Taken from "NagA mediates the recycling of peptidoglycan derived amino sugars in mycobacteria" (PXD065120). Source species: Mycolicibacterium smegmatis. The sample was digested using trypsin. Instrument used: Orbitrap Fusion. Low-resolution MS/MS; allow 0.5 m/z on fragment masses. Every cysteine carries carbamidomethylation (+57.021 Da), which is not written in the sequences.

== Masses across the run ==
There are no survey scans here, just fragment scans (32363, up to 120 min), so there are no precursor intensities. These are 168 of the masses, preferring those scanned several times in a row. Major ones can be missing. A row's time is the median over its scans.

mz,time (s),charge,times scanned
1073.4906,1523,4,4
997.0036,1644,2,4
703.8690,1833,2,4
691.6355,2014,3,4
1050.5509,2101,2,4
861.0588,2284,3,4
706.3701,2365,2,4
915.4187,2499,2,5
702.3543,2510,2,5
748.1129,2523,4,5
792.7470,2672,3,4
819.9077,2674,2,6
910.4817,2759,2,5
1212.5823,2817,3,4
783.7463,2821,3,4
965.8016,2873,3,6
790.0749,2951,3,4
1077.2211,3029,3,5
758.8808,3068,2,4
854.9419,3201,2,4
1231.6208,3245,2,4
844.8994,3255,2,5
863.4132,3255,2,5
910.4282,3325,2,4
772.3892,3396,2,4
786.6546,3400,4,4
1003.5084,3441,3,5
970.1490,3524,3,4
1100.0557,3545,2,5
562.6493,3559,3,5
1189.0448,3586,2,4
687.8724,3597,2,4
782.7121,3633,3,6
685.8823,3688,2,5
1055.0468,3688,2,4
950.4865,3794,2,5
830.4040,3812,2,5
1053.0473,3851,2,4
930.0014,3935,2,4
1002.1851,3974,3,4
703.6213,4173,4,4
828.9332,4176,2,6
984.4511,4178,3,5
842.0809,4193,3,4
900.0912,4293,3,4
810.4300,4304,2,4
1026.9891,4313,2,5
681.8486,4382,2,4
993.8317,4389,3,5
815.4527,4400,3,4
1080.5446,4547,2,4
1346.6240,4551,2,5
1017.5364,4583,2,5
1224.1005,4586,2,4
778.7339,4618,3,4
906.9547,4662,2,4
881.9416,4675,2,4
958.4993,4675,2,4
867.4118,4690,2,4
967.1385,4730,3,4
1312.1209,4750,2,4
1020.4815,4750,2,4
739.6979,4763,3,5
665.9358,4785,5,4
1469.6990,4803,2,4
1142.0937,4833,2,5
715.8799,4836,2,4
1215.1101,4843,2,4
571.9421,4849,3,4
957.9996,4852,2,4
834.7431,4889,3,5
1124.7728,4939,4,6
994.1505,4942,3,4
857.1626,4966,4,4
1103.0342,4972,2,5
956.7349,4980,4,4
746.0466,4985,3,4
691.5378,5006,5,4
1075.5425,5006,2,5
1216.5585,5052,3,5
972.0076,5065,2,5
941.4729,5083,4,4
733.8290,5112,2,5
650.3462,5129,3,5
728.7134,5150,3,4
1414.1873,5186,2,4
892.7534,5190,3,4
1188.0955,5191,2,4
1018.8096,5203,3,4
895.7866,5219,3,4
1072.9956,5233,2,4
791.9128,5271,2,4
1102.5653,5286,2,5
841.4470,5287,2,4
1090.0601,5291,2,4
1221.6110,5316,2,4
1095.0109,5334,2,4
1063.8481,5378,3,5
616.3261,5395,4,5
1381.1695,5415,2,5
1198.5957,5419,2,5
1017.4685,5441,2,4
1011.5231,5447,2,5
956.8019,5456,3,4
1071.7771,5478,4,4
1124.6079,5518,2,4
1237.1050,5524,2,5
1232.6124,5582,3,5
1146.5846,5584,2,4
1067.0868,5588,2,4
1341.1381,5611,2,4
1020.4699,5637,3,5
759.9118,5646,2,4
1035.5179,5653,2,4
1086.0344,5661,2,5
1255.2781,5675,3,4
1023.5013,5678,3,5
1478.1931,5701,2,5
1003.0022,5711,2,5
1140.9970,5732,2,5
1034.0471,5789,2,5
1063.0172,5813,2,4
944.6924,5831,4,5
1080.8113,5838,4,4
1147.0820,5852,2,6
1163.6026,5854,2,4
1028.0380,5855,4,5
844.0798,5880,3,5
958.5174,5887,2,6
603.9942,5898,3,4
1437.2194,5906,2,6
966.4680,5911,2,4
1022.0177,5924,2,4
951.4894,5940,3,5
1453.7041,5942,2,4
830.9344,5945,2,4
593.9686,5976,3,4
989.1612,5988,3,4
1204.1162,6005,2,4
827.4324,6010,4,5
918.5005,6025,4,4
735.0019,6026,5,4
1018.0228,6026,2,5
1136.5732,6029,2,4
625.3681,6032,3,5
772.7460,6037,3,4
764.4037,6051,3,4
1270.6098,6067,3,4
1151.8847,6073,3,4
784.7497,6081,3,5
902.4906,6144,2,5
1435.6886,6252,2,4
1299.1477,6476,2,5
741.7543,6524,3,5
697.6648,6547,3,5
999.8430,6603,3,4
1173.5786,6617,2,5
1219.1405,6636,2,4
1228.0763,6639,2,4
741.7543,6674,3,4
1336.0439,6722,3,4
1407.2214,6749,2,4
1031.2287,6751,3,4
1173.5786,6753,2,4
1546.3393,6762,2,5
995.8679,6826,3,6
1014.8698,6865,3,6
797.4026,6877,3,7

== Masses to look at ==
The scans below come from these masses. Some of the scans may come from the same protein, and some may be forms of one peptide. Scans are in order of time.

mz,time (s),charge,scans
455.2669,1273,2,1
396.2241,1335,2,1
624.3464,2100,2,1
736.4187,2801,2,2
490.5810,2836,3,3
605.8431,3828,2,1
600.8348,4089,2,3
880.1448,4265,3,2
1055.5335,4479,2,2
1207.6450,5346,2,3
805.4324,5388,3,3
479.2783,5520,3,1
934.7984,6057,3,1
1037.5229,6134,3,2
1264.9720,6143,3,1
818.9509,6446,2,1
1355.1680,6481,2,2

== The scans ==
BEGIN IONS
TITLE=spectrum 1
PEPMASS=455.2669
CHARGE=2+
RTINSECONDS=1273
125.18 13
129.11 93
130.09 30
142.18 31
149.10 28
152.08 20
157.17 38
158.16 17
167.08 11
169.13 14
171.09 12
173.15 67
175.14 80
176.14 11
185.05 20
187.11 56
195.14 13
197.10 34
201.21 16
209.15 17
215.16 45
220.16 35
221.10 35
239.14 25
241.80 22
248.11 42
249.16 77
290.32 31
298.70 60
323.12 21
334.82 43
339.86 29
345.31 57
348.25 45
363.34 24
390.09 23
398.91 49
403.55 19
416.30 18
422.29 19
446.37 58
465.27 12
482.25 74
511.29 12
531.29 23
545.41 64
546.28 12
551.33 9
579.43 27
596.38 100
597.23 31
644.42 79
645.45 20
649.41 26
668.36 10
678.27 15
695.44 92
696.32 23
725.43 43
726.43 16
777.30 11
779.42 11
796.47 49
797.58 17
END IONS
Proposed sequence: LTVNHAVR 99%
Protein: ErfK/YbiS/YcfS/YnhG family protein (MSMEI_3449, I7G323)
Fragment ions: 596.38 y5; 695.44 y6; 175.14 y1; 482.25 y4; 298.70 y5++; 446.37 p-H2O++; 345.31 y3; 187.11 a2; 796.47 y7; 398.91 y7++; 215.16 b2; 348.25 y6++; 157.17 y1-H2O; 197.10 b2-H2O; 597.23 y5 isotope; 696.32 y6 isotope; 241.80 y4++; 797.58 y7 isotope; 465.27 y4-NH3; 779.42 y7-NH3

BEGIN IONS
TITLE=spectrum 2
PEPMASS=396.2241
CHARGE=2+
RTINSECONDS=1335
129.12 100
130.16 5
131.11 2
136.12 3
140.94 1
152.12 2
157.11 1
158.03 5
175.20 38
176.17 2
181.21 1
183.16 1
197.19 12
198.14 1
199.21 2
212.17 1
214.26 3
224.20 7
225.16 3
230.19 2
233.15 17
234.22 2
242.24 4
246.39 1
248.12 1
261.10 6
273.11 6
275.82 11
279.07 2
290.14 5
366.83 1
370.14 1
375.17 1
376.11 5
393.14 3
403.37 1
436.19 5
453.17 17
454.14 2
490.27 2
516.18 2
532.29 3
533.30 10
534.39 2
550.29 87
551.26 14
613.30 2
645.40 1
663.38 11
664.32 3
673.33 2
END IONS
Proposed sequence: GAIDFLR 90%
Protein: Response regulator (MSMEG_1082, A0QRE0)
Fragment ions: 129.12 b2; 550.29 y4; 175.20 y1; 551.26 y4 isotope; 663.38 y5; 275.82 y4++; 533.30 y4-NH3; 224.20 b3-H2O; 242.24 b3; 664.32 y5 isotope; 532.29 y4-H2O; 214.26 a3; 534.39 y4-NH3 isotope

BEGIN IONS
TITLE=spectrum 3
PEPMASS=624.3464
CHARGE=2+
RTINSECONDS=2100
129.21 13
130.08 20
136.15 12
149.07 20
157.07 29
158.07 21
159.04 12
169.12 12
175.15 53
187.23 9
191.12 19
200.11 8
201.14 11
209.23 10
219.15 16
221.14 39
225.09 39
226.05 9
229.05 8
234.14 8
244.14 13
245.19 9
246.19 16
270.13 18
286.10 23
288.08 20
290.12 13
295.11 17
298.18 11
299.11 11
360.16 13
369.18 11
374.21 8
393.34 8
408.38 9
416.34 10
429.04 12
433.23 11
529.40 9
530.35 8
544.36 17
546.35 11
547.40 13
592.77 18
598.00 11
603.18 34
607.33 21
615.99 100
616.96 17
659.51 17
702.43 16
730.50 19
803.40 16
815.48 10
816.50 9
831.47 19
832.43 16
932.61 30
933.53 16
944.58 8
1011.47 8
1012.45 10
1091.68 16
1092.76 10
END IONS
Proposed sequence: RFELVGTAAGAR 99%
Protein: UDP-N-acetylmuramate--L-alanine ligase (murC, A0R015)
Fragment ions: 175.15 y1; 603.18 y7; 286.10 b2-H2O or y3-NH3; 702.43 y8 or b6; 246.19 y2; 1091.68 y11; 803.40 b7; 129.21 a1; 433.23 b3; 546.35 b4 or y6; 815.48 y9; 1092.76 y11 isotope; 529.40 b4-NH3 or y6-NH3; 408.38 y9++; 944.58 y10; 374.21 y4

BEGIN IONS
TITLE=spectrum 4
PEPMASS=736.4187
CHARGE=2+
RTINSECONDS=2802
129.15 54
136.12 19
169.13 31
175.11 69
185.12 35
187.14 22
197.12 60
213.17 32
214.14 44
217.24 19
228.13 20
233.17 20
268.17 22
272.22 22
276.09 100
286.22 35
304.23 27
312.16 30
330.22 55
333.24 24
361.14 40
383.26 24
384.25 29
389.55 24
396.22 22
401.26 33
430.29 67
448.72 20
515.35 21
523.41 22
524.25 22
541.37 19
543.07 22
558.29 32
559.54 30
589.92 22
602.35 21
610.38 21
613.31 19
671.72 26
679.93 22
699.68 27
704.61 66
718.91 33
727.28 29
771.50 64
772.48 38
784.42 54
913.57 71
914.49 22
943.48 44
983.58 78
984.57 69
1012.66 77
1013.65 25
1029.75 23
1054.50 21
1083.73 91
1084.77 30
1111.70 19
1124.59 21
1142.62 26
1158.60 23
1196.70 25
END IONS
Proposed sequence: GAM[Oxidation]IAVELIKPGTR 99%
Protein: (S)-3-amino-2-methylpropionate transaminase (gabT, A0R6V5)
Fragment ions: 276.09 b3 or y2; 1083.73 y10; 1012.66 y9; 913.57 y8; 175.11 y1; 430.29 y4; 129.15 b2; 784.42 y7; 558.29 y5; 1084.77 y10 isotope; 727.28 p-H2O++; 1196.70 y11 or b12; 1013.65 y9 isotope; 333.24 y3; 589.92 y11-H2O++ or b12-H2O++; 1111.70 a11; 541.37 b6-H2O or y5-NH3

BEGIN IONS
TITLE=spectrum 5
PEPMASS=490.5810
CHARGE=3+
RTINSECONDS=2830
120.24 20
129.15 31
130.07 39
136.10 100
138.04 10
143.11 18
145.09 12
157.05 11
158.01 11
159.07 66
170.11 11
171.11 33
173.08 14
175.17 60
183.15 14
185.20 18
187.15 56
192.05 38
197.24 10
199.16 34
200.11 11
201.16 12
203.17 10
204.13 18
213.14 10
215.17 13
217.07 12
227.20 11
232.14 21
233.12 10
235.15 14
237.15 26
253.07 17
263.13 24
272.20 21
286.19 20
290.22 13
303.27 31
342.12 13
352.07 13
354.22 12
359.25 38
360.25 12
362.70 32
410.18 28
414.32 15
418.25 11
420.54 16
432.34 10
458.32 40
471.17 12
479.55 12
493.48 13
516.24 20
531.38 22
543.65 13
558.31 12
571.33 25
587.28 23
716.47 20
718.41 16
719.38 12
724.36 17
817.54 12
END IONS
Proposed sequence: DAVVVFDHAFHGR 99%
Protein: (S)-3-amino-2-methylpropionate transaminase (gabT, A0R6V5)
Fragment ions: 159.07 a2; 175.17 y1; 187.15 b2; 362.70 y6++; 587.28 y5; 232.14 y2; 286.19 b3; 516.24 y4; 120.24 imm. F; 724.36 y6; 215.17 y2-NH3

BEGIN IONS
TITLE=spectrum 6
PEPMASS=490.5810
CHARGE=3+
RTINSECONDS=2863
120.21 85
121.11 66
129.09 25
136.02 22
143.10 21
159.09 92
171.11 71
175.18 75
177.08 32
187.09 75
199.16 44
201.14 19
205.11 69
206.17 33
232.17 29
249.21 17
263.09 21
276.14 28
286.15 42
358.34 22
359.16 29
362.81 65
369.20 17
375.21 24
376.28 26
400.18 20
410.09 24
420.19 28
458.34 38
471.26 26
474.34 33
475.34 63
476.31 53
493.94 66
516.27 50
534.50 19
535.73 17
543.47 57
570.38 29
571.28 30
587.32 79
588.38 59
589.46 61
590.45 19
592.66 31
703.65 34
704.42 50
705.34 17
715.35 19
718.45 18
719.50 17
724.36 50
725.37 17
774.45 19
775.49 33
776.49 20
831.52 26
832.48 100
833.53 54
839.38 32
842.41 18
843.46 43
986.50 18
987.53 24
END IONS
Same precursor as scan 5. Recurring here: that scan's b2, b3, y1, y2, y4, y5, y6 and y6++.
Proposed sequence: DAVVVFDHAFHGR 99%
Protein: (S)-3-amino-2-methylpropionate transaminase (gabT, A0R6V5)
Fragment ions: 159.09 a2; 120.21 imm. F; 587.32 y5; 175.18 y1; 187.09 b2; 493.94 y8++; 362.81 y6++; 543.47 y9++; 516.27 y4; 724.36 y6; 286.15 b3; 839.38 y7; 592.66 y10++; 232.17 y2; 570.38 y5-NH3; 420.19 y7++; 534.50 y9-H2O++; 986.50 y8; 725.37 y6 isotope; 369.20 y3

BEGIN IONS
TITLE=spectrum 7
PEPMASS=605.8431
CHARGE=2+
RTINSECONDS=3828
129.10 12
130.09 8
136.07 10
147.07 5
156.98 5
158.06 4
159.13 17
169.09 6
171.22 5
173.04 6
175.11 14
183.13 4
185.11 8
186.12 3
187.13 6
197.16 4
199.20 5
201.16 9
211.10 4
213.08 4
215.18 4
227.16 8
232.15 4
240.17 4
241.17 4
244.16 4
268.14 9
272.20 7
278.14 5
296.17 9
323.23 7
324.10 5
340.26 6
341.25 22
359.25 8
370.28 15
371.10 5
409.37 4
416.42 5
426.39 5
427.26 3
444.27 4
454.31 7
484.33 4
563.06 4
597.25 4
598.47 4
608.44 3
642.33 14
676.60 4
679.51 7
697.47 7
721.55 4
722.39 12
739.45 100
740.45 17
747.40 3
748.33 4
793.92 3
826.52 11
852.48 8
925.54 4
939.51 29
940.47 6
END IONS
Proposed sequence: TGISLPPELQR 99%
Protein: UDP-N-acetylmuramate--L-alanine ligase (murC, A0R015)
Fragment ions: 739.45 y6; 939.51 y8; 341.25 b4-H2O; 159.13 b2; 740.45 y6 isotope; 370.28 y6++; 175.11 y1; 642.33 y5; 722.39 y6-NH3; 852.48 y7; 359.25 b4; 272.20 b3; 454.31 b5-H2O; 940.47 y8 isotope; 416.42 y3; 444.27 a5; 244.16 a3

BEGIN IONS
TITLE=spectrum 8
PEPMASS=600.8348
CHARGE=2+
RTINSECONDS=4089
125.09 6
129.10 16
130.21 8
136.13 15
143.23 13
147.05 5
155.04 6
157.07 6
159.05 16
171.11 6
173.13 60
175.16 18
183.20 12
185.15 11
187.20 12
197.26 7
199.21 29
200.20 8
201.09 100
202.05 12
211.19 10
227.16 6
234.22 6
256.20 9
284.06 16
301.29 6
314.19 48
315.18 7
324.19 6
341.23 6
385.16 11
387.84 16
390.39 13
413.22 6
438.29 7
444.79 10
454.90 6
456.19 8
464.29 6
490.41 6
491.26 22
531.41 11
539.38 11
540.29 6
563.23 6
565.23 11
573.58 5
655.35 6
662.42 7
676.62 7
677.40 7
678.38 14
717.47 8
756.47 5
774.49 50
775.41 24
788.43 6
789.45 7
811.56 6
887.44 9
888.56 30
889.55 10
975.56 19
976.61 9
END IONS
Proposed sequence: AELLPWTATAK 99%
Protein: Pyridoxamine 5'-phosphate oxidase-related, FMN-binding protein (MSMEI_5105, I7GF07)
Fragment ions: 201.09 b2; 173.13 a2; 774.49 y7; 314.19 b3; 775.41 y7 isotope; 491.26 y5; 129.10 y1-H2O; 387.84 y7++; 159.05 imm. W; 390.39 y4; 183.20 b2-H2O; 565.23 y10++; 887.44 y8; 301.29 y3-H2O; 811.56 b7; 147.05 y1; 756.47 y7-H2O

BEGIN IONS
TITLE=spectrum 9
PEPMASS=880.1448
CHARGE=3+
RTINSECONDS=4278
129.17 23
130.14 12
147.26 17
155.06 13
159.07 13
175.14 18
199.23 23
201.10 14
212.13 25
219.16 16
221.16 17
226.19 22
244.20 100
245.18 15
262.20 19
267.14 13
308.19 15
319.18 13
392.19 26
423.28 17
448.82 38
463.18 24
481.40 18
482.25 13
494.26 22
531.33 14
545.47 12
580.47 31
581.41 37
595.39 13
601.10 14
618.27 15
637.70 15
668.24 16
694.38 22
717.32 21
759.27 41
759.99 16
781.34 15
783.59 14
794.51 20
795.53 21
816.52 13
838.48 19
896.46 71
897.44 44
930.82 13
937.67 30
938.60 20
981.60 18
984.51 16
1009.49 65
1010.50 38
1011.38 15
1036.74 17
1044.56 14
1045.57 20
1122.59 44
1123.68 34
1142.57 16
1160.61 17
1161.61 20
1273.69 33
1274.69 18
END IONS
Proposed sequence: IGHDASSLDLLPGGPTAVVTTHAAIPK 99%
Protein: UDP-N-acetylmuramate--L-alanine ligase (murC, A0R015)
Fragment ions: 244.20 y2; 896.46 b9; 1009.49 b10; 1122.59 b11; 897.44 b9 isotope; 759.27 y16++; 448.82 b9++; 1010.50 b10 isotope; 581.41 b6; 1123.68 b11 isotope; 937.67 y9; 212.13 b4++; 129.17 y1-H2O; 226.19 y2-H2O; 494.26 b5; 938.60 y9 isotope; 838.48 y8; 481.40 y5-H2O; 1036.74 y10; 423.28 b4; 147.26 y1; 668.24 b7; 781.34 b8; 308.19 b3

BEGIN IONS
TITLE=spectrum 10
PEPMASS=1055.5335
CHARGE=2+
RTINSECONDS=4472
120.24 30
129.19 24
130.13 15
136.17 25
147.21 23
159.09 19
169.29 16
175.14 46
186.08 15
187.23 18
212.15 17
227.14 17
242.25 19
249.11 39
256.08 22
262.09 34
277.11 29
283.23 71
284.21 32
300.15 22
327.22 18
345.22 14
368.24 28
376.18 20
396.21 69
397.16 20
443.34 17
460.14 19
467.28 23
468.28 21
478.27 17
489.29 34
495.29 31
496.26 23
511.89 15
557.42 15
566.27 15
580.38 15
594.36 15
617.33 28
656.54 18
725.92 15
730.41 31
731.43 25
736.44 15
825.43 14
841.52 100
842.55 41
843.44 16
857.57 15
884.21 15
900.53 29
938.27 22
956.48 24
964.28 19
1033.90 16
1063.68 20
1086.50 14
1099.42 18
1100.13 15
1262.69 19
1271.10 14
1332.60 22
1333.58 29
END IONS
Proposed sequence: IAPGGALVVCTDDPGAAALADR 90%
Protein: UDP-N-acetylmuramate--L-alanine ligase (murC, A0R015)
Fragment ions: 841.52 y9; 396.21 b5; 175.14 y1; 842.55 y9 isotope; 368.24 a5; 956.48 y10; 467.28 b6; 1332.60 y13; 397.16 b5 isotope; 580.38 b7

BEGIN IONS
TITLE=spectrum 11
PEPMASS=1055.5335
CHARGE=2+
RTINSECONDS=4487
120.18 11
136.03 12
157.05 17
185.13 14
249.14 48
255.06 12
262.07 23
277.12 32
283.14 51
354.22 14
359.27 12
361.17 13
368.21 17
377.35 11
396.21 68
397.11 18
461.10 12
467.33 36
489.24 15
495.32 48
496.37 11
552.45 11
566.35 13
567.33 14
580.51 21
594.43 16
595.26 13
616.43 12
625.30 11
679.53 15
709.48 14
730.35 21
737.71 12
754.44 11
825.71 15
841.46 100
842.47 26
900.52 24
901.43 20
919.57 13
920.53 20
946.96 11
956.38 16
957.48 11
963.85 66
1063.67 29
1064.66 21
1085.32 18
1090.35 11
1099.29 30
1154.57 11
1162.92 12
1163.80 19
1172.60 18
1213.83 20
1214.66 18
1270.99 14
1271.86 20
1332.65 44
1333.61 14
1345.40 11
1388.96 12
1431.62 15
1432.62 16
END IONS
Same precursor as scan 10 and at about the same time. The peaks in common include that scan's b5, b6, b7, y9, y10 and y13.
Proposed sequence: IAPGGALVVCTDDPGAAALADR 99%
Protein: UDP-N-acetylmuramate--L-alanine ligase (murC, A0R015)
Fragment ions: 841.46 y9; 396.21 b5; 963.85 y20++; 1332.65 y13; 467.33 b6; 842.47 y9 isotope; 580.51 b7; 920.53 b10-H2O; 1172.60 y12; 397.11 b5 isotope; 368.21 a5; 1432.62 y14 isotope; 956.38 y10; 1431.62 y14; 679.53 b8; 1333.61 y13 isotope; 185.13 b2; 361.17 y3; 616.43 y6; 957.48 y10 isotope; 552.45 a7; 1154.57 b12 or y12-H2O

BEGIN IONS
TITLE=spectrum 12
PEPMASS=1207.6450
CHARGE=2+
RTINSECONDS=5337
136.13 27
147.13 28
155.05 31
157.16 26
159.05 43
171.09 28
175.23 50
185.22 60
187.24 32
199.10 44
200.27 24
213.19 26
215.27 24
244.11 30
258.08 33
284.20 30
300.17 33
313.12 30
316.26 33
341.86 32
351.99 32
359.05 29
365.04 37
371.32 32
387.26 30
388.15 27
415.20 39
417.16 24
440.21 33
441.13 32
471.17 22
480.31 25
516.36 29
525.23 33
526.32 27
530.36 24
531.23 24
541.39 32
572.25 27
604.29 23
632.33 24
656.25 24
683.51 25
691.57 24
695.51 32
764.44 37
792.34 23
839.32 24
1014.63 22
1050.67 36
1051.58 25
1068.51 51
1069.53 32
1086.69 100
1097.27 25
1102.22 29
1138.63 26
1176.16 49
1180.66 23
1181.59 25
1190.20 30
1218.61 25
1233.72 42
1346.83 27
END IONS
Proposed sequence: IVTTVDNTSHIFPINFVVQNR 90%
Protein: Pyridoxamine 5'-phosphate oxidase-related, FMN-binding protein (MSMEI_5105, I7GF07)
Fragment ions: 1086.69 y9; 185.22 a2; 1068.51 b10; 175.23 y1; 1233.72 y10; 415.20 b4; 1069.53 b10 isotope; 387.26 a4; 516.36 y4; 1346.83 y11; 157.16 y1-H2O; 213.19 b2; 1181.59 b11; 417.16 y3

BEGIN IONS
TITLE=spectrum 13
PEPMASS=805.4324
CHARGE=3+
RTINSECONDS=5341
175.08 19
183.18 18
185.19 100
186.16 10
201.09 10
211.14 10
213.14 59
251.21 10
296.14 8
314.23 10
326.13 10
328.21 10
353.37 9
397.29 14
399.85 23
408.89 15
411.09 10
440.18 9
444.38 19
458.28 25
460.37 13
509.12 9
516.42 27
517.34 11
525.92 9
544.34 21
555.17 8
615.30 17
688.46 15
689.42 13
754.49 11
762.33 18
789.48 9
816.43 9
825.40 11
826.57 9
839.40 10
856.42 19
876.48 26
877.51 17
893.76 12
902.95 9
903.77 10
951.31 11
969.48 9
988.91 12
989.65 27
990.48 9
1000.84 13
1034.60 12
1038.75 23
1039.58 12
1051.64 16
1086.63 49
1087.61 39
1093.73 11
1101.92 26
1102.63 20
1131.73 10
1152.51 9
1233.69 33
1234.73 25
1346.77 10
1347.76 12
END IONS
The same neutral mass as scan 12, in a different charge state and at about the same time. Recurring here: that scan's b2, y1, y4, y9, y10 and y11.
Proposed sequence: IVTTVDNTSHIFPINFVVQNR 99%
Protein: Pyridoxamine 5'-phosphate oxidase-related, FMN-binding protein (MSMEI_5105, I7GF07)
Fragment ions: 185.19 a2; 213.14 b2; 1086.63 y9; 1087.61 y9 isotope; 1233.69 y10; 516.42 y4; 989.65 y8; 876.48 y7; 1101.92 y19++; 1234.73 y10 isotope; 175.08 y1; 615.30 y5; 877.51 y7 isotope; 397.29 b4-H2O; 1000.84 y17++; 893.76 y15++; 517.34 y4 isotope; 951.31 y16++; 314.23 b3; 1346.77 y11; 816.43 a8; 990.48 y8 isotope; 525.92 b10-H2O++

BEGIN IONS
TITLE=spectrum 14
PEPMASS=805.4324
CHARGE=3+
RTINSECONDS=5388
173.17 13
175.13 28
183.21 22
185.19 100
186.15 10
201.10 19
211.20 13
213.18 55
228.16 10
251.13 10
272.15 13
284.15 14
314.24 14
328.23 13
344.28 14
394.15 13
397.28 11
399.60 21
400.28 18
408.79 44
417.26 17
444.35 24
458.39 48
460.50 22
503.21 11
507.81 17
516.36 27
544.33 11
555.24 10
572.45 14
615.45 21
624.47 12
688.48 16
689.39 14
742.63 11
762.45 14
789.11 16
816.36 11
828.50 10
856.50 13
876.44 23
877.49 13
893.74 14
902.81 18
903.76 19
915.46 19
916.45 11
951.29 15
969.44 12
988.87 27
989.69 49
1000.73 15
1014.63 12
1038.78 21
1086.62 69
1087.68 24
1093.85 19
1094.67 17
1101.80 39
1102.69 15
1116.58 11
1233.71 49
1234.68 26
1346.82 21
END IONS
The same precursor as scan 13. The peaks in common include scan 13's y8, y9, y10, y11, y15++, y16++, y17++ and y19++.
Proposed sequence: IVTTVDNTSHIFPINFVVQNR 99%
Protein: Pyridoxamine 5'-phosphate oxidase-related, FMN-binding protein (MSMEI_5105, I7GF07)
Fragment ions: 185.19 a2; 1086.62 y9; 213.18 b2; 989.69 y8; 1233.71 y10; 1101.80 y19++; 175.13 y1; 516.36 y4; 1234.68 y10 isotope; 1087.68 y9 isotope; 876.44 y7; 615.45 y5; 1346.82 y11; 417.26 y3; 1000.73 y17++; 951.29 y16++; 314.24 b3; 762.45 y6; 893.74 y15++; 877.49 y7 isotope; 272.15 y2-NH3; 742.63 y12++; 397.28 b4-H2O

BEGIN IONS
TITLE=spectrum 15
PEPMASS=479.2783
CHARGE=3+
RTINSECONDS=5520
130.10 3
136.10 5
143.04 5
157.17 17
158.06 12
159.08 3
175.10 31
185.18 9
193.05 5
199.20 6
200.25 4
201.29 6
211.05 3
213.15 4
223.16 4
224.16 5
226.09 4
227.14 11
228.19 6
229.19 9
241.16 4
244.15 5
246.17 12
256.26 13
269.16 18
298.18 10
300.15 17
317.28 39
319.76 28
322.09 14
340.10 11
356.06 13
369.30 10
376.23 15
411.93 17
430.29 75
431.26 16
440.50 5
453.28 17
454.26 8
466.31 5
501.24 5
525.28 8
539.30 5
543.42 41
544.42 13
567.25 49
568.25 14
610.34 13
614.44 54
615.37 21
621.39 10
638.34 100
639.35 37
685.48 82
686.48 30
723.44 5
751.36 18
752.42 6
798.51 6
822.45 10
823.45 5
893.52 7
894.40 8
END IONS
Proposed sequence: HMALNALAALLAAR 99%
Protein: UDP-N-acetylmuramate--L-alanine ligase (murC, A0R015)
Fragment ions: 638.34 b6; 685.48 y7; 430.29 y4; 614.44 y6; 567.25 b5; 543.42 y5; 317.28 y3; 639.35 b6 isotope; 175.10 y1; 686.48 y7 isotope; 319.76 b6++; 615.37 y6 isotope; 751.36 b7; 269.16 b2; 157.17 y1-H2O; 411.93 b8++; 300.15 y3-NH3; 453.28 b4; 431.26 y4 isotope; 376.23 b7++; 568.25 b5 isotope; 322.09 b3-H2O; 544.42 y5 isotope; 610.34 a6; 246.17 y2; 227.14 b4++; 340.10 b3; 822.45 b8; 621.39 b6-NH3; 229.19 y2-NH3; 893.52 b9; 798.51 y8; 752.42 b7 isotope; 823.45 b8 isotope; 539.30 a5; 241.16 a2

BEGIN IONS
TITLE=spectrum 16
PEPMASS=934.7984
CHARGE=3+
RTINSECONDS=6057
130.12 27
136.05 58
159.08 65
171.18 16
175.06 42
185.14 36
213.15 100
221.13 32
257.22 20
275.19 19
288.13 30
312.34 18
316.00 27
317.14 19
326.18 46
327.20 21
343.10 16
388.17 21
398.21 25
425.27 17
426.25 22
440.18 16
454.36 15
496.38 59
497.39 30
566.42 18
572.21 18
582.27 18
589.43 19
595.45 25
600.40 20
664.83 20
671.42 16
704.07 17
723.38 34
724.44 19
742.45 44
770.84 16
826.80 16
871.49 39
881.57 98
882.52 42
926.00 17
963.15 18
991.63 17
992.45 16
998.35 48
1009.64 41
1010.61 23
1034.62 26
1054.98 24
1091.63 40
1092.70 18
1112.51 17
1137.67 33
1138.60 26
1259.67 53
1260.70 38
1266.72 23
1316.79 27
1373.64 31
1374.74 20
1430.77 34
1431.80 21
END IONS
Proposed sequence: YGSTGDNLAGTLLSWEQQGTGAVAHIR 99%
Protein: UDP-N-acetylmuramate--L-alanine ligase (murC, A0R015)
Fragment ions: 213.15 y3++; 881.57 y9; 159.08 imm. W; 496.38 y4; 136.05 imm. Y; 998.35 y19++; 175.06 y1; 882.52 y9 isotope; 1009.64 y10; 723.38 y7; 1137.67 y11; 221.13 b2; 288.13 y2; 1138.60 y11 isotope; 595.45 y5; 1054.98 y20++; 1010.61 y10 isotope; 1266.72 y12; 724.44 y7 isotope; 589.43 y16+++; 425.27 y3; 991.63 y10-H2O; 770.84 y14++

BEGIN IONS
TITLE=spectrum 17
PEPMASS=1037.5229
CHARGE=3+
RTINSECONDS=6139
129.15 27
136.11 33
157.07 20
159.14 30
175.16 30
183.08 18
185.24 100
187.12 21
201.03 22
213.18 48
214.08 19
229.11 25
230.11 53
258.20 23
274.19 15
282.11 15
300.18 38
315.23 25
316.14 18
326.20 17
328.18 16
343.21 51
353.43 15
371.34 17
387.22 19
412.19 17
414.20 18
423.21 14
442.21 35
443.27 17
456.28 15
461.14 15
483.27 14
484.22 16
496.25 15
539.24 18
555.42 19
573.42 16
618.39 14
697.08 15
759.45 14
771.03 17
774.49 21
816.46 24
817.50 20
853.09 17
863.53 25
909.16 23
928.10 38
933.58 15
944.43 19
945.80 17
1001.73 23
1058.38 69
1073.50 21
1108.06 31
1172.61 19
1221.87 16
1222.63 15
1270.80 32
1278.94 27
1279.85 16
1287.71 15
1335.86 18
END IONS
Proposed sequence: LVSAAINNNVLFEADDHDVEQGWSVIVR 99%
Protein: Pyridoxamine 5'-phosphate oxidase-related, FMN-binding protein (MSMEI_5105, I7GF07)
Fragment ions: 185.24 a2; 1058.38 y18++; 343.21 a4; 213.18 b2; 300.18 b3; 928.10 y16++; 442.21 b5; 159.14 imm. W; 175.16 y1; 1278.94 y22++; 863.53 y15++; 816.46 y7; 1001.73 y17++; 1073.50 y9; 157.07 y1-H2O; 387.22 y3; 944.43 y8; 1172.61 y10; 1221.87 y21++; 573.42 y5; 274.19 y2; 282.11 b3-H2O; 1287.71 y11; 759.45 y6

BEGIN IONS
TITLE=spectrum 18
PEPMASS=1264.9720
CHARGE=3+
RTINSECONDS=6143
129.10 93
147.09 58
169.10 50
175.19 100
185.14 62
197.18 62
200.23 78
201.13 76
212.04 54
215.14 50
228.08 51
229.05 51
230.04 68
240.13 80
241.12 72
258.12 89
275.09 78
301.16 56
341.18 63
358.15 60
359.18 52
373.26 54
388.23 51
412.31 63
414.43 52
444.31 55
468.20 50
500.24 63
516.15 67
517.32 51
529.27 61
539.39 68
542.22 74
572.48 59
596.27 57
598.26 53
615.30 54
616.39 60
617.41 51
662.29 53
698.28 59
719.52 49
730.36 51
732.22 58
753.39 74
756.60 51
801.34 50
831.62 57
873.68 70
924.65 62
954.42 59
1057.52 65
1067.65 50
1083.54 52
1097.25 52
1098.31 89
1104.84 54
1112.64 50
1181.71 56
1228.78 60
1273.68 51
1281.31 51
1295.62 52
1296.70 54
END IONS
Proposed sequence: EQPMAGVSGATVADHVTAPVTYVPDFSAVAAHVASIAR 60%; other 40%
Protein: UDP-N-acetylmuramate--L-alanine ligase (murC, A0R015), if the peptide is right
Fragment ions: 175.19 y1; 258.12 b2; 753.39 y7; 230.04 a2; 616.39 y6

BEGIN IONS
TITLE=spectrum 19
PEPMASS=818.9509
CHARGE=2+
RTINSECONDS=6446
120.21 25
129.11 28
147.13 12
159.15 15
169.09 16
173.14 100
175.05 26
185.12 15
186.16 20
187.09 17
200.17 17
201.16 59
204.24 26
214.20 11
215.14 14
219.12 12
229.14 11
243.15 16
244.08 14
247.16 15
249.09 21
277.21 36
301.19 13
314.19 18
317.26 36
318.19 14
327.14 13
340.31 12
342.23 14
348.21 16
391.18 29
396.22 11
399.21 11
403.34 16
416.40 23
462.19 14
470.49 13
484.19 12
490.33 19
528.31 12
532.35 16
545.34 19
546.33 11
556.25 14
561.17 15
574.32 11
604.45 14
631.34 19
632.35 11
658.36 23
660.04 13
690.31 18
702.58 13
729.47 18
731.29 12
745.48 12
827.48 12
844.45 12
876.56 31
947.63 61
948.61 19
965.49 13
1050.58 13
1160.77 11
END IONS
Proposed sequence: TVFENVAFALEVIGK 99%
Protein: Cell division ATP-binding protein FtsE (ftsE, A0QU61)
Fragment ions: 173.14 a2; 947.63 y9; 201.16 b2; 317.26 y3; 876.56 y8; 129.11 y1-H2O; 204.24 y2; 120.21 imm. F; 416.40 y4; 658.36 y6; 186.16 y2-H2O; 948.61 y9 isotope; 545.34 y5; 729.47 y7; 690.31 b6; 348.21 b3; 147.13 y1; 528.31 y5-NH3; 574.32 b5-NH3; 1160.77 y11

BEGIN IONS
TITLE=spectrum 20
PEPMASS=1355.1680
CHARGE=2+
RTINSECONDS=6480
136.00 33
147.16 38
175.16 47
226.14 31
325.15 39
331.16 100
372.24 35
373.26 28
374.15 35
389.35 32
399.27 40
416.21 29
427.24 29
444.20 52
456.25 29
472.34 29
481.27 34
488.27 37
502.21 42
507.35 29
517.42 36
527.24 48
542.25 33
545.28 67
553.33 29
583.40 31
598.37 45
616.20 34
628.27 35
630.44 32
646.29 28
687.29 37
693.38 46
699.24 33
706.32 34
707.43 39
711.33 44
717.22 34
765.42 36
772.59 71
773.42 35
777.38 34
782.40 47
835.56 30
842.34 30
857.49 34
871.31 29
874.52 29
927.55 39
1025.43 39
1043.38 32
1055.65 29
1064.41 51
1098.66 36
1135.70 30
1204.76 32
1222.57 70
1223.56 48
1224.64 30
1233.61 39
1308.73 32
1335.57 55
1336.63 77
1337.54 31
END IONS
Proposed sequence: SDQITTTAGDAVTILSATECWDLLK 90%
Protein: Pyridoxamine 5'-phosphate oxidase-related, FMN-binding protein (MSMEI_5105, I7GF07)
Fragment ions: 331.16 b3; 1222.57 y10; 545.28 b5; 1335.57 y11; 444.20 b4; 1064.41 y8; 527.24 b5-H2O; 1223.56 y10 isotope; 175.16 a2; 147.16 y1; 488.27 y4; 628.27 b6-H2O; 427.24 b4-NH3; 416.21 a4; 646.29 b6; 373.26 y3

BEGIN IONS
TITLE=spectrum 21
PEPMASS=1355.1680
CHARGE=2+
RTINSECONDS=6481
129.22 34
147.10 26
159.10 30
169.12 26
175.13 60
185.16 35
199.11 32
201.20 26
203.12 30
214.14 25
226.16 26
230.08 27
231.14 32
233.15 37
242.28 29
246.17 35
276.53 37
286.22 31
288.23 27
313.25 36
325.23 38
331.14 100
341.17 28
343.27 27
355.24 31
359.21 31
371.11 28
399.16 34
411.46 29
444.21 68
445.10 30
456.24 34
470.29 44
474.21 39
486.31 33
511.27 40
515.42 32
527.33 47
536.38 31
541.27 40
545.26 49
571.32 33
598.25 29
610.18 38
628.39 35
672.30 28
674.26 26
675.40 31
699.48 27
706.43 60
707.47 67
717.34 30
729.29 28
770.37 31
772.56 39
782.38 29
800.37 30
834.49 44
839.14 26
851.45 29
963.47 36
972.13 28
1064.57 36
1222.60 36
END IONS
Same precursor as scan 20 and at about the same time. Recurring here: scan 20's b3, b4, b5, y1, y8 and y10.
Proposed sequence: SDQITTTAGDAVTILSATECWDLLK 90%
Protein: Pyridoxamine 5'-phosphate oxidase-related, FMN-binding protein (MSMEI_5105, I7GF07)
Fragment ions: 331.14 b3; 444.21 b4; 175.13 a2; 545.26 b5; 527.33 b5-H2O; 834.49 y6; 963.47 y7; 1064.57 y8; 1222.60 y10; 628.39 b6-H2O; 185.16 b2-H2O; 129.22 y1-H2O; 355.24 y3-H2O; 800.37 b8-H2O; 159.10 imm. W; 203.12 b2; 242.28 y2-H2O; 851.45 y15-H2O++; 729.29 b7-H2O; 147.10 y1; 674.26 y5

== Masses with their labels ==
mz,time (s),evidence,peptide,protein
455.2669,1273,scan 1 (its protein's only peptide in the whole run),LTVNHAVR,ErfK/YbiS/YcfS/YnhG family protein (I7G323) (rests on one peptide)
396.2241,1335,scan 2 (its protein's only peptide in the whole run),GAIDFLR,Response regulator (A0QRE0) (rests on one peptide)
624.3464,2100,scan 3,RFELVGTAAGAR,murC
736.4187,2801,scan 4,GAM[Oxidation]IAVELIKPGTR,gabT
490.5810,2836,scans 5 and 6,DAVVVFDHAFHGR,gabT
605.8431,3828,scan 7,TGISLPPELQR,murC
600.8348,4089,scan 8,AELLPWTATAK,"Pyridoxamine 5'-phosphate oxidase-related, FMN-binding protein (I7GF07)"
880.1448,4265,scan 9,IGHDASSLDLLPGGPTAVVTTHAAIPK,murC
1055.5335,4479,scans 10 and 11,IAPGGALVVCTDDPGAAALADR,murC
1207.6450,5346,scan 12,IVTTVDNTSHIFPINFVVQNR,"Pyridoxamine 5'-phosphate oxidase-related, FMN-binding protein (I7GF07)"
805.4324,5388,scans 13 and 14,IVTTVDNTSHIFPINFVVQNR,"Pyridoxamine 5'-phosphate oxidase-related, FMN-binding protein (I7GF07)"
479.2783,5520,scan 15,HMALNALAALLAAR,murC
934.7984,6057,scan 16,YGSTGDNLAGTLLSWEQQGTGAVAHIR,murC
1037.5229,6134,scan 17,LVSAAINNNVLFEADDHDVEQGWSVIVR,"Pyridoxamine 5'-phosphate oxidase-related, FMN-binding protein (I7GF07)"
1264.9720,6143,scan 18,EQPMAGVSGATVADHVTAPVTYVPDFSAVAAHVASIAR (uncertain),"murC, if the peptide is right"
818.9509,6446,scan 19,TVFENVAFALEVIGK,ftsE
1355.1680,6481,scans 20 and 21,SDQITTTAGDAVTILSATECWDLLK,"Pyridoxamine 5'-phosphate oxidase-related, FMN-binding protein (I7GF07)"

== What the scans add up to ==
- Scans 3, 7, 9, 10, 11, 15 and 16: 6 peptides of UDP-N-acetylmuramate--L-alanine ligase (murC, A0R015). These scans cover residues 2-12, 60-86, 216-237, 248-274, 292-305 and 327-338 of its 482 residues. Scan 18 may belong here too.
- Scans 4, 5 and 6: 2 peptides of (S)-3-amino-2-methylpropionate transaminase (gabT, A0R6V5). These scans cover residues 151-163 and 379-392 of its 450 residues.
- Scans 8, 12, 13, 14, 17, 20 and 21: 4 peptides of Pyridoxamine 5'-phosphate oxidase-related, FMN-binding protein (MSMEI_5105, I7GF07). These scans cover residues 2-26, 33-53, 65-92 and 110-120 of its 147 residues.